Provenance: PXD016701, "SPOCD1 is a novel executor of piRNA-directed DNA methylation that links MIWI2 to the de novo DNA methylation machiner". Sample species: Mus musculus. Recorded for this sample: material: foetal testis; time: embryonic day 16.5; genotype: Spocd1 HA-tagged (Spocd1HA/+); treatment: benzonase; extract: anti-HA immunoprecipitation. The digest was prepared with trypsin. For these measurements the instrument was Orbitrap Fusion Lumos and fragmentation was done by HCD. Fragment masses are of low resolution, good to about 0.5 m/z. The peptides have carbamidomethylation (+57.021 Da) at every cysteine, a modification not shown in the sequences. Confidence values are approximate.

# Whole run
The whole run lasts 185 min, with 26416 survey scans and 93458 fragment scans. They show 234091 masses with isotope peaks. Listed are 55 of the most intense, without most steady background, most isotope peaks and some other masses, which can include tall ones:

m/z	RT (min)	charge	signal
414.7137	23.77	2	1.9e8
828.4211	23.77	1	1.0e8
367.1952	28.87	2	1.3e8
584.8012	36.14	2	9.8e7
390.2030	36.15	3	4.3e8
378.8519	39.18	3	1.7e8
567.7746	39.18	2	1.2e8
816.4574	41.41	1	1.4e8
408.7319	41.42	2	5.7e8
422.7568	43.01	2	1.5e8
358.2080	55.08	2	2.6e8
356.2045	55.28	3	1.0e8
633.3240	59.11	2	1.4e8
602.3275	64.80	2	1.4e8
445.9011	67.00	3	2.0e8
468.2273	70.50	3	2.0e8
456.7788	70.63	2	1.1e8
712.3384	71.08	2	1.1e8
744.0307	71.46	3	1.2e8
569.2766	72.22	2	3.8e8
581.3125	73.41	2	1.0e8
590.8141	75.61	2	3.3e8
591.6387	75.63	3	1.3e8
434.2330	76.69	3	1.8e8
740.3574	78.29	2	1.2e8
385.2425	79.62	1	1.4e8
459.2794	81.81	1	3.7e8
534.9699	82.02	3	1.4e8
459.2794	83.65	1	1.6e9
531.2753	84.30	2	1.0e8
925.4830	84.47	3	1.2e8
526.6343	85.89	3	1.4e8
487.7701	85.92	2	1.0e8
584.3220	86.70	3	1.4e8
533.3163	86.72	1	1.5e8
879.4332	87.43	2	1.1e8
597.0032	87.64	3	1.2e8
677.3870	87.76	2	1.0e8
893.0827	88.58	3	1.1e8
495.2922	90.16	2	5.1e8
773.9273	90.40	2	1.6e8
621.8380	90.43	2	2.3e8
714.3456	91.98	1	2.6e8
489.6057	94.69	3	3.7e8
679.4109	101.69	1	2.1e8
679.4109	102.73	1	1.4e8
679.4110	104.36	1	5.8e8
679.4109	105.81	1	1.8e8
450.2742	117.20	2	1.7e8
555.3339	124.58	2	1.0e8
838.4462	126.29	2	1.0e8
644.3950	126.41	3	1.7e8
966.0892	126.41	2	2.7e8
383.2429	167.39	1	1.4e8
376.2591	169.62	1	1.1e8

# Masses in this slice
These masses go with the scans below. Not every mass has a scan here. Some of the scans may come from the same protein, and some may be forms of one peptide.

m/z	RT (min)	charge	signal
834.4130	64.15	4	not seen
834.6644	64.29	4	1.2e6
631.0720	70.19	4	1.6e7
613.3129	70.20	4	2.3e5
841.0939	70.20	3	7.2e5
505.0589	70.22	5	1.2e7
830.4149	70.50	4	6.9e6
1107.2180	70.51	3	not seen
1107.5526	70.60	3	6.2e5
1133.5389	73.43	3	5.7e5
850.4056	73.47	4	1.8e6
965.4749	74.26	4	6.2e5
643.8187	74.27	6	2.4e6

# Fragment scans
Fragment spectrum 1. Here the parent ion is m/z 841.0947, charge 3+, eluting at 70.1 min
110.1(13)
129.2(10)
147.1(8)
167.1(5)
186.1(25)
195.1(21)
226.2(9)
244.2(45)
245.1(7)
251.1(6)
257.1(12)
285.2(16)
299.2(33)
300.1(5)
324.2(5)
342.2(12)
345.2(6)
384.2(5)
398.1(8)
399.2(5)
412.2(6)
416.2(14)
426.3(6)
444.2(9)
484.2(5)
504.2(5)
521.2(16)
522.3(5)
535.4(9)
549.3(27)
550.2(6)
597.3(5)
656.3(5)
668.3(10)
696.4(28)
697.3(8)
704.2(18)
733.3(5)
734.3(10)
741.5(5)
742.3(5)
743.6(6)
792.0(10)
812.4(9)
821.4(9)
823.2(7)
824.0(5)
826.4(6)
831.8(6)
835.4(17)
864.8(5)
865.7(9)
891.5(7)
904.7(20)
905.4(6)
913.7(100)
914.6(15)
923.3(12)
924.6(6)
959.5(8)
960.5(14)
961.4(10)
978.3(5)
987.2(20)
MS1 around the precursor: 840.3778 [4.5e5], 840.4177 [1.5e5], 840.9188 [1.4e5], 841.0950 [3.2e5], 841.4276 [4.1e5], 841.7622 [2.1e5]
Annotated peaks:
913.7,y16²⁺
244.2,y2
299.2,b3
696.4,b6
549.3,b5
186.1,b2
904.7,y16-H2O²⁺
987.2,y17²⁺
704.2,y18³⁺
835.4,p-H2O³⁺
110.1,Imm-H
129.2,y1-H2O
668.3,a6
226.2,y2-H2O
444.2,y4
821.4,y14²⁺
812.4,y7
535.4,y9²⁺
147.1,y1
697.3,b6 13C
345.2,y3
412.2,b4
426.3,y4-H2O
550.2,b5 13C
656.3,y6
864.8,y15²⁺
384.2,a4
Best hit: ANLLHFPSAQEEDKERPDVTPK (prob. 99%)
Source protein: TP53-binding protein 1 (Tp53bp1, P70399)

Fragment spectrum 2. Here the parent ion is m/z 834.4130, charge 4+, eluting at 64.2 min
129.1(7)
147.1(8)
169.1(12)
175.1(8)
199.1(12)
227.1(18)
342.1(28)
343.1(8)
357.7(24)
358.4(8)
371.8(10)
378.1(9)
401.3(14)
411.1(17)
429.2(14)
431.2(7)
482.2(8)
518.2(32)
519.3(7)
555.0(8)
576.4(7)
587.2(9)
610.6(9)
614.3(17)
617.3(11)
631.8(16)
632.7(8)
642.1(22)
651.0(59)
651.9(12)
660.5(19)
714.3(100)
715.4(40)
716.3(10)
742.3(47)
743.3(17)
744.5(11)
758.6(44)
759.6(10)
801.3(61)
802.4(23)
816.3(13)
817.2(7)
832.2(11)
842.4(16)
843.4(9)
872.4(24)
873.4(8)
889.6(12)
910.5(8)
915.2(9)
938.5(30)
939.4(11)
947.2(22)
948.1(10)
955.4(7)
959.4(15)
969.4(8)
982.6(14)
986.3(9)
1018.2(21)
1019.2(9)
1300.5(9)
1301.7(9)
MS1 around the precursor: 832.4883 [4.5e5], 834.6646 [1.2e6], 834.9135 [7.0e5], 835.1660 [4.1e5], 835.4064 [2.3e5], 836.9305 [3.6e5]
Annotated peaks:
714.3,y6
801.3,y7
651.0,y12²⁺
742.3,b6
758.6,b14²⁺
715.4,y6 13C
518.2,y4
938.5,b8
872.4,y8
357.7,y6²⁺
802.4,y7 13C
947.2,b17²⁺
1018.2,b19²⁺
660.5,b12²⁺
614.3,b5
743.3,b6 13C
631.8,b11²⁺ or b17³⁺
959.4,y9
982.6,b18²⁺
401.3,y7²⁺
889.6,b16²⁺
939.4,b8 13C
832.2,b15²⁺
617.3,y5
371.8,b6²⁺
1300.5,y12
555.0,b15³⁺
175.1,y1
873.4,y8 13C
519.3,y4 13C
431.2,y3
Best hit: LRQSEQPVKPVGPVM[Oxidation]DDAAPEDSASPVSQQR (prob. 99%)
Source protein: TP53-binding protein 1 (Tp53bp1, P70399)

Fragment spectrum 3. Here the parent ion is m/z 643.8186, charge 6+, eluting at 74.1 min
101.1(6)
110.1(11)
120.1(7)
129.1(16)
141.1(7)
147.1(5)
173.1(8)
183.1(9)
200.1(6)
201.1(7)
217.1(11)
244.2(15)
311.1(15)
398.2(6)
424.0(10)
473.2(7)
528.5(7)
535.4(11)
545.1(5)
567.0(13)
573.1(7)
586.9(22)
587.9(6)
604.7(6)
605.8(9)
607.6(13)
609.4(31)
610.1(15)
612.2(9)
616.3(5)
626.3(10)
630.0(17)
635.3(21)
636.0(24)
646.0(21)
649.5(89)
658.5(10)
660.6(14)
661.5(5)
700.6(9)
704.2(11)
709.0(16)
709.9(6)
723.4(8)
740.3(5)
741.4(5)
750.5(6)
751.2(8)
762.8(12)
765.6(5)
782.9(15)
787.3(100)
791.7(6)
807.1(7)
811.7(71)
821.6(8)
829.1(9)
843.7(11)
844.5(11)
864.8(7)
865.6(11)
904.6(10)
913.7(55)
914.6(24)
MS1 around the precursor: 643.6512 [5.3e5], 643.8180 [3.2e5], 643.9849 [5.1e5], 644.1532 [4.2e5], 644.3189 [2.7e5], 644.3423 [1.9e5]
Annotated peaks:
913.7,y16²⁺
129.1,y1-H2O
311.1,b3-H2O
244.2,y2
704.2,y18³⁺ or b14²⁺
110.1,Imm-H
535.4,y9²⁺
658.5,y17³⁺
183.1,b2-H2O
173.1,a2 or y3²⁺
821.6,y14²⁺
120.1,Imm-F
201.1,b2
398.2,b4-H2O
545.1,b5
616.3,b6
147.1,y1
Best hit: EAQSEAPPSAPDRANLLHFPSAQEEDKERPDVTPK at M+1 (prob. 90%)
Source protein: TP53-binding protein 1 (Tp53bp1, P70399)

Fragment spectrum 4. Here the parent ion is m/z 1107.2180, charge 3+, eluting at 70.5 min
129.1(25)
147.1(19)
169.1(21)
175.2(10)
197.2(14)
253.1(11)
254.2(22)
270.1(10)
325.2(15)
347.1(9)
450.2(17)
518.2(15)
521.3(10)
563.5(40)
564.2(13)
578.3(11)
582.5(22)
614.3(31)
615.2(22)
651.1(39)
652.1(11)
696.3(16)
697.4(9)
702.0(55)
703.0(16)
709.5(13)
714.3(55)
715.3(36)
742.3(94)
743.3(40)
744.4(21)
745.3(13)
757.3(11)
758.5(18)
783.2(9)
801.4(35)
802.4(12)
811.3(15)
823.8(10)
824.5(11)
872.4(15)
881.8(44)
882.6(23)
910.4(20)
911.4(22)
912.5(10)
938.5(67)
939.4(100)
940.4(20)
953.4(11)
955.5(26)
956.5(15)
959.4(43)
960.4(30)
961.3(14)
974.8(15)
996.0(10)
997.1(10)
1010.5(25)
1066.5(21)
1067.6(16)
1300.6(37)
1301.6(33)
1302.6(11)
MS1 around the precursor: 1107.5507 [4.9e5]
Annotated peaks:
939.4,b17²⁺
742.3,b6
938.5,b8
714.3,y6
881.8,b16²⁺
959.4,y9
743.3,b6 13C
1300.6,y12
801.4,y7
1301.6,y12 13C
614.3,b5
960.4,y9 13C
1010.5,b19²⁺
582.5,b10²⁺
1066.5,b9
910.4,a8
758.5,b14²⁺
1067.6,b9 13C
696.3,y6-H2O
518.2,y4
872.4,y8
974.8,b18²⁺ or y28³⁺
802.4,y7 13C
253.1,b2-NH3
823.8,b15²⁺
270.1,b2
175.2,y1
Best hit: LRQSEQPVKPVGPVMDDAAPEDSASPVSQQR at M+1 (prob. 99%)
Source protein: TP53-binding protein 1 (Tp53bp1, P70399)

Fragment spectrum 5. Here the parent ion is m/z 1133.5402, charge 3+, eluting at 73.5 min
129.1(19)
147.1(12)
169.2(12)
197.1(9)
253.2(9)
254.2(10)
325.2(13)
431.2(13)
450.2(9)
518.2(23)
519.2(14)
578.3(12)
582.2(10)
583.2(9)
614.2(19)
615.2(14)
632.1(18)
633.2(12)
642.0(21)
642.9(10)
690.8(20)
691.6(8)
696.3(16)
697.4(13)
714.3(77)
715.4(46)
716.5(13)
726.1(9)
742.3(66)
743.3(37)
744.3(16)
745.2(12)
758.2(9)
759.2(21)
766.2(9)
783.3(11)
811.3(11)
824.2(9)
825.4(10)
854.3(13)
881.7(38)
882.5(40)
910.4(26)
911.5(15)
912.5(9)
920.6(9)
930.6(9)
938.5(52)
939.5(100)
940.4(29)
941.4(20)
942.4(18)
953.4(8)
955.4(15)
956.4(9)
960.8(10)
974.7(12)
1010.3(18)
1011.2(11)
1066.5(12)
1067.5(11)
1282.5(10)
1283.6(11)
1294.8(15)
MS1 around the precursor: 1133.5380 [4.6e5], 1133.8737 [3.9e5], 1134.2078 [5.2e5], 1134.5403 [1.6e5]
Compared with scan 2, the neutral mass is about 63.98 Da heavier. Recurring here: scan 2's b5, b6, b8, y3, y4 and y6.
Annotated peaks:
714.3,y6
742.3,b6
938.5,b8
715.4,y6 13C
881.7,b16²⁺
743.3,b6 13C
910.4,a8
518.2,y4
690.8,y12²⁺
614.2,b5
1010.3,b19²⁺
632.1,b11²⁺
431.2,y3
854.3,y8-H3PO4 or y24³⁺
974.7,b18²⁺
1066.5,b9
783.3,y7-H3PO4
1283.6,y11
1282.5,y12-H3PO4
824.2,b15²⁺
Best hit: LRQSEQPVKPVGPVMDDAAPEDSAS[Phospho]PVSQQR (prob. 85%) or LRQSEQPVKPVGPVMDDAAPEDS[Phospho]ASPVSQQR (prob. 10%)
These differ only in where the modification sits.
Source protein: TP53-binding protein 1 (Tp53bp1, P70399)

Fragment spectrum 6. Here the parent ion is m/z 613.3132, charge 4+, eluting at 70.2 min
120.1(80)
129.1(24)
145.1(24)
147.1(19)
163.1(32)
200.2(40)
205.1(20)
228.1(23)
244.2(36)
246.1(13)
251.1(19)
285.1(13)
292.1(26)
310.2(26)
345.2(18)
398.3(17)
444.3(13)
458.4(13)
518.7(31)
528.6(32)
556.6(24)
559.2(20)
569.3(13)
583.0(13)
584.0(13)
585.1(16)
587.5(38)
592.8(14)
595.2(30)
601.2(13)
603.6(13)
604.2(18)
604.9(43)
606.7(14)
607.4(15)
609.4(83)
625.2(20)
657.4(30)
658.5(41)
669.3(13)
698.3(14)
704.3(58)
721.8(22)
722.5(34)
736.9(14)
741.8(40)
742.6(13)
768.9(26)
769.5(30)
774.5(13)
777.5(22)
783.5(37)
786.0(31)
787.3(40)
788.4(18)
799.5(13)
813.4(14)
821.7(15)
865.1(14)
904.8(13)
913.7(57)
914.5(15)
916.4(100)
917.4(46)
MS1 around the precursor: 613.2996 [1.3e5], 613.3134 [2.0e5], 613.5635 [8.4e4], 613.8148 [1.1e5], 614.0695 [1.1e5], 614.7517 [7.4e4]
Against scan 1, this peptide measures about 71.04 Da lighter. The two peak together, so the shorter may have broken off the longer in the ion source. Recurring here: scan 1's y1, y2, y3, y4, y14²⁺, y15²⁺ and y16²⁺. Moved by the same mass: that scan's b3 to 228.1 (b2 here), b6 to 625.2 (b5 here).
Annotated peaks:
120.1,Imm-F
913.7,y16²⁺
658.5,y17³⁺
741.8,y19³⁺
200.2,a2
244.2,y2
786.0,y13²⁺
657.4,y11²⁺
129.1,y1-H2O
228.1,b2
721.8,y12²⁺
559.2,y5
625.2,b5
147.1,y1
345.2,y3
821.7,y14²⁺
607.4,b5-H2O
592.8,y10²⁺
865.1,y15²⁺
569.3,b10²⁺
444.3,y4
Best hit: NLLHFPSAQEEDKERPDVTPK (prob. 99%)
Source protein: TP53-binding protein 1 (Tp53bp1, P70399)

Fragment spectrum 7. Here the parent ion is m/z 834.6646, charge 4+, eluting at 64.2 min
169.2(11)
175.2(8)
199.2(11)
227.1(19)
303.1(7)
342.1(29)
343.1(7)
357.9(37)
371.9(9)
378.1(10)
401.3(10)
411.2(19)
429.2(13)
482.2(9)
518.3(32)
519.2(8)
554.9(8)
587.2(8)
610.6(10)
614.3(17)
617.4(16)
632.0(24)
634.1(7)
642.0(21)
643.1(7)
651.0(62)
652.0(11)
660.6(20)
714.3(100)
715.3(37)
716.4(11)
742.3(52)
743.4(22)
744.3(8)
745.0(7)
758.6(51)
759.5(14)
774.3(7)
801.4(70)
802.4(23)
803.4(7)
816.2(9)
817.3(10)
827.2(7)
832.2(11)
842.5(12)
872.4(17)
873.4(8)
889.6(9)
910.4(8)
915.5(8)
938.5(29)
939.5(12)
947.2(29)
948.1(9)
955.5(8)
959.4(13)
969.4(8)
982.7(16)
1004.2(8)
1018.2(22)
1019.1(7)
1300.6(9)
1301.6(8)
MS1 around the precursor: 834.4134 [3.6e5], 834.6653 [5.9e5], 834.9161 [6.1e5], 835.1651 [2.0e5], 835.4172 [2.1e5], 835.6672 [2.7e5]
Annotated peaks:
714.3,y6
801.4,y7
651.0,y12²⁺
742.3,b6
758.6,b14²⁺
715.3,y6 13C
357.9,y6²⁺
518.3,y4
938.5,b8
947.2,b17²⁺
632.0,b11²⁺ or b17³⁺
802.4,y7 13C
1018.2,b19²⁺
743.4,b6 13C
660.6,b12²⁺
872.4,y8
614.3,b5
982.7,b18²⁺
617.4,y5
959.4,y9
939.5,b8 13C
832.2,b15²⁺
401.3,y7²⁺
889.6,b16²⁺
371.9,b6²⁺
1300.6,y12
175.2,y1
873.4,y8 13C
519.2,y4 13C
1301.6,y12 13C
910.4,y17²⁺
303.1,y2
Best hit: LRQSEQPVKPVGPVM[Oxidation]DDAAPEDSASPVSQQR at M+1 (prob. 98%)
Source protein: TP53-binding protein 1 (Tp53bp1, P70399)

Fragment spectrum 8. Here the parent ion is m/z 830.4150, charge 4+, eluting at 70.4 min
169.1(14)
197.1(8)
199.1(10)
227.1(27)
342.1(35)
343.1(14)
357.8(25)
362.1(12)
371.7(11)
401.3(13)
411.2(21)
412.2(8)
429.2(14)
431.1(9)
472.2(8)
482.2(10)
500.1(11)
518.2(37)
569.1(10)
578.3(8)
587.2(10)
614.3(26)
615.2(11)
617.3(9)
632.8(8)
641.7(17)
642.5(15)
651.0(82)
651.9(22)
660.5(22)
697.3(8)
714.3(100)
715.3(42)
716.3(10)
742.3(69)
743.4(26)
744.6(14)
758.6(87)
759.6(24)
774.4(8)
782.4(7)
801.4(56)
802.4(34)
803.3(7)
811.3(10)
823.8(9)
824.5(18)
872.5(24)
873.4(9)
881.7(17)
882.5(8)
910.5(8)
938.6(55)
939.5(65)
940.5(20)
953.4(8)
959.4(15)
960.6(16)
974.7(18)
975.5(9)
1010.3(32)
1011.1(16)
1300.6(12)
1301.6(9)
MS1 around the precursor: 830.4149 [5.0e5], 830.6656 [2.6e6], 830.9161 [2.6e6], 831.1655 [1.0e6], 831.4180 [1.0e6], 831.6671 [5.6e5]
Relative to scan 2, the neutral mass is about 15.99 Da lighter. The peaks in common include scan 2's y6, y6²⁺, y7, y7²⁺, y8, y9, y12 and y12²⁺. Moved by the same mass, divided by the ion's charge: that scan's b15²⁺ to 823.8, b16²⁺ to 881.7, b19²⁺ to 1010.3.
Annotated peaks:
714.3,y6
758.6,b14²⁺
651.0,y12²⁺
742.3,b6
801.4,y7
938.6,b8 or b17²⁺
715.3,y6 13C
518.2,y4
802.4,y7 13C
1010.3,b19²⁺
614.3,b5
743.4,b6 13C
357.8,y6²⁺
872.5,y8
660.5,b12²⁺
974.7,b18²⁺ or y28³⁺
881.7,b16²⁺
959.4,y9
401.3,y7²⁺
1300.6,y12
615.2,b5 13C
371.7,b6²⁺
873.4,y8 13C
1301.6,y12 13C
617.3,y5
823.8,b15²⁺
431.1,y3
697.3,y6-NH3
910.5,a8
Best hit: LRQSEQPVKPVGPVMDDAAPEDSASPVSQQR (prob. 99%)
Source protein: TP53-binding protein 1 (Tp53bp1, P70399)

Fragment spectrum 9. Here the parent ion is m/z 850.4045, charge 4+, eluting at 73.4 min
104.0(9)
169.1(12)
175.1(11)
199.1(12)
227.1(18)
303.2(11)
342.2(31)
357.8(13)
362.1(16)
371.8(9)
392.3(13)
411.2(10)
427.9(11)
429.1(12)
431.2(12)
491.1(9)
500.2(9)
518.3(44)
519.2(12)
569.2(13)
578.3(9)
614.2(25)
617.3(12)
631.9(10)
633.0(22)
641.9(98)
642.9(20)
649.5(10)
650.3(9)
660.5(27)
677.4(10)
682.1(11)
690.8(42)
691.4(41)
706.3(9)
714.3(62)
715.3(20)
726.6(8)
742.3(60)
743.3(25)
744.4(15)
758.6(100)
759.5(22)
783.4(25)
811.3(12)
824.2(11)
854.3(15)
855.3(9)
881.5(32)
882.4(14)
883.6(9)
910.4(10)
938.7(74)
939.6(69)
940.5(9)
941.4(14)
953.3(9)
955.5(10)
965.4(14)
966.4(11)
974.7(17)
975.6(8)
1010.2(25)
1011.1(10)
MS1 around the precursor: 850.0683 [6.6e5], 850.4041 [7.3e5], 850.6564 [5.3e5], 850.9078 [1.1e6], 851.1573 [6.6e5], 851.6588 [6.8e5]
Same neutral mass as scan 5, in a different charge state and at about the same time. Shared peaks include that scan's b11²⁺, b15²⁺, b18²⁺, b19²⁺, y3, y4, y6 and y12²⁺.
Annotated peaks:
758.6,b14²⁺
641.9,y12-H3PO4²⁺
938.7,b8 or b17²⁺
714.3,y6
742.3,b6
518.3,y4
690.8,y12²⁺
881.5,y7 or b16²⁺
660.5,b12²⁺
743.3,b6 13C
614.2,b5
783.4,y7-H3PO4
1010.2,b19²⁺
715.3,y6 13C
974.7,b18²⁺
854.3,y24³⁺ or y8-H3PO4
941.4,y9-H3PO4
357.8,y6²⁺
431.2,y3
519.2,y4 13C
617.3,y5
303.2,y2
175.1,y1
824.2,b15²⁺
631.9,b11²⁺
104.0,Imm-M
371.8,b6²⁺
Best hit: LRQSEQPVKPVGPVMDDAAPEDSAS[Phospho]PVSQQR (prob. 98%)
Source protein: TP53-binding protein 1 (Tp53bp1, P70399)

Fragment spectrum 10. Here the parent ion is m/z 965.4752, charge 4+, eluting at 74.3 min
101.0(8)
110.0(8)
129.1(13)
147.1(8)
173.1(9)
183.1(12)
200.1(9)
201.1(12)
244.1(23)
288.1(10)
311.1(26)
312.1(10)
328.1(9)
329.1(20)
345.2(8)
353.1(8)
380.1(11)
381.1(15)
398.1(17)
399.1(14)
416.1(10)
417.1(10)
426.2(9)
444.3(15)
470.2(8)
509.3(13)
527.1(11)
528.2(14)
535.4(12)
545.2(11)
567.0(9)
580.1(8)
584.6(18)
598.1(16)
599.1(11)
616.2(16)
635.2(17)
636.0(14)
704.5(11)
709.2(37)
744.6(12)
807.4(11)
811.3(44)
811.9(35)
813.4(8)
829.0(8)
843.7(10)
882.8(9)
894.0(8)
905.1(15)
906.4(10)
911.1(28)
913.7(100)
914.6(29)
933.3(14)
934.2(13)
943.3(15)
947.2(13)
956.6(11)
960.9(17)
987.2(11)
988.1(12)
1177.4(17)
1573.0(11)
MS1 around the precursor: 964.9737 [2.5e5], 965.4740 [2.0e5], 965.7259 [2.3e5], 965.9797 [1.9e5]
Annotated peaks:
913.7,y16²⁺
311.1,b3-H2O
244.1,y2
329.1,b3
398.1,b4-H2O
616.2,b6
943.3,b18²⁺
444.3,y4
528.2,b5-NH3
129.1,y1-H2O
183.1,b2-H2O
201.1,b2
535.4,y9²⁺
987.2,y17²⁺
1573.0,y28²⁺
545.2,b5
527.1,b5-H2O
416.1,b4
328.1,y3-NH3
426.2,y4-H2O
173.1,a2 or y3²⁺
345.2,y3
147.1,y1
110.0,Imm-H
101.0,b2²⁺
Best hit: EAQSEAPPSAPDRANLLHFPSAQEEDKERPDVTPK at M+2 (prob. 90%)
Source protein: TP53-binding protein 1 (Tp53bp1, P70399)

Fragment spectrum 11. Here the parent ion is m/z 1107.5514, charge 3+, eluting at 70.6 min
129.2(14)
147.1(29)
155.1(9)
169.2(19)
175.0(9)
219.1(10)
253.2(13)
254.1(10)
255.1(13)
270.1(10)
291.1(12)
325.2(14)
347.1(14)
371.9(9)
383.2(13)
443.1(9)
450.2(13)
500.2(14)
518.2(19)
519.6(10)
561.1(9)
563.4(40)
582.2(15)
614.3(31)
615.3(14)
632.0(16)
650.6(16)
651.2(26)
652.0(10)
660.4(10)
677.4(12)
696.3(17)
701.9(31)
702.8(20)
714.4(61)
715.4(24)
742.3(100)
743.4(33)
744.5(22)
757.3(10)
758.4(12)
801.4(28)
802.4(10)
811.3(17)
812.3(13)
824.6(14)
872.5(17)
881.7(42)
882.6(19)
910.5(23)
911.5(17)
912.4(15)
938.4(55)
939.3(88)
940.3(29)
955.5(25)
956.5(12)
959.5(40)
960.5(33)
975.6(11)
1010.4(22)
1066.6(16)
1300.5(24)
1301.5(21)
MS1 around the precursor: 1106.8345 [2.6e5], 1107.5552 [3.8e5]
Annotated peaks:
742.3,b6
939.3,b17²⁺
714.4,y6
938.4,b8
881.7,b16²⁺
959.5,y9
743.4,b6 13C
614.3,b5
801.4,y7
715.4,y6 13C
1300.5,y12
1010.4,b19²⁺
1301.5,y12 13C
518.2,y4
696.3,y6-H2O
872.5,y8 or b16-H2O²⁺
632.0,b11²⁺
1066.6,b9
615.3,b5 13C
500.2,y4-H2O
253.2,b2-NH3
758.4,b14²⁺
802.4,y7 13C
660.4,b12²⁺
270.1,b2
371.9,b6²⁺
175.0,y1
Best hit: LRQSEQPVKPVGPVMDDAAPEDSASPVSQQR at M+2 (prob. 99%)
Source protein: TP53-binding protein 1 (Tp53bp1, P70399)

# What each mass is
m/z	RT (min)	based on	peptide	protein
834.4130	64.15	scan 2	LRQSEQPVKPVGPVM[Oxidation]DDAAPEDSASPVSQQR	Tp53bp1
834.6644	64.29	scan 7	LRQSEQPVKPVGPVM[Oxidation]DDAAPEDSASPVSQQR at M+1	Tp53bp1
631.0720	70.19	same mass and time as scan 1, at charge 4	ANLLHFPSAQEEDKERPDVTPK	Tp53bp1
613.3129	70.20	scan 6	NLLHFPSAQEEDKERPDVTPK	Tp53bp1
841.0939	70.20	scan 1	ANLLHFPSAQEEDKERPDVTPK	Tp53bp1
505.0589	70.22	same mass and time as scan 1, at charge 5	ANLLHFPSAQEEDKERPDVTPK	Tp53bp1
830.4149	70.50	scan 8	LRQSEQPVKPVGPVMDDAAPEDSASPVSQQR	Tp53bp1
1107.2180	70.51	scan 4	LRQSEQPVKPVGPVMDDAAPEDSASPVSQQR at M+1	Tp53bp1
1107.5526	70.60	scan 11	LRQSEQPVKPVGPVMDDAAPEDSASPVSQQR at M+2	Tp53bp1
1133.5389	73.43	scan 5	LRQSEQPVKPVGPVMDDAAPEDSAS[Phospho]PVSQQR (site uncertain)	Tp53bp1
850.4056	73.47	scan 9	LRQSEQPVKPVGPVMDDAAPEDSAS[Phospho]PVSQQR	Tp53bp1
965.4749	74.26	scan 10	EAQSEAPPSAPDRANLLHFPSAQEEDKERPDVTPK at M+2	Tp53bp1
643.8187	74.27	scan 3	EAQSEAPPSAPDRANLLHFPSAQEEDKERPDVTPK at M+1	Tp53bp1

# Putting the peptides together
- Scans 1, 2, 3, 4, 5, 6, 7, 8, 9, 10 and 11: 4 peptides of TP53-binding protein 1 (Tp53bp1, P70399). These scans cover residues 1037-1102 of its 1969 residues.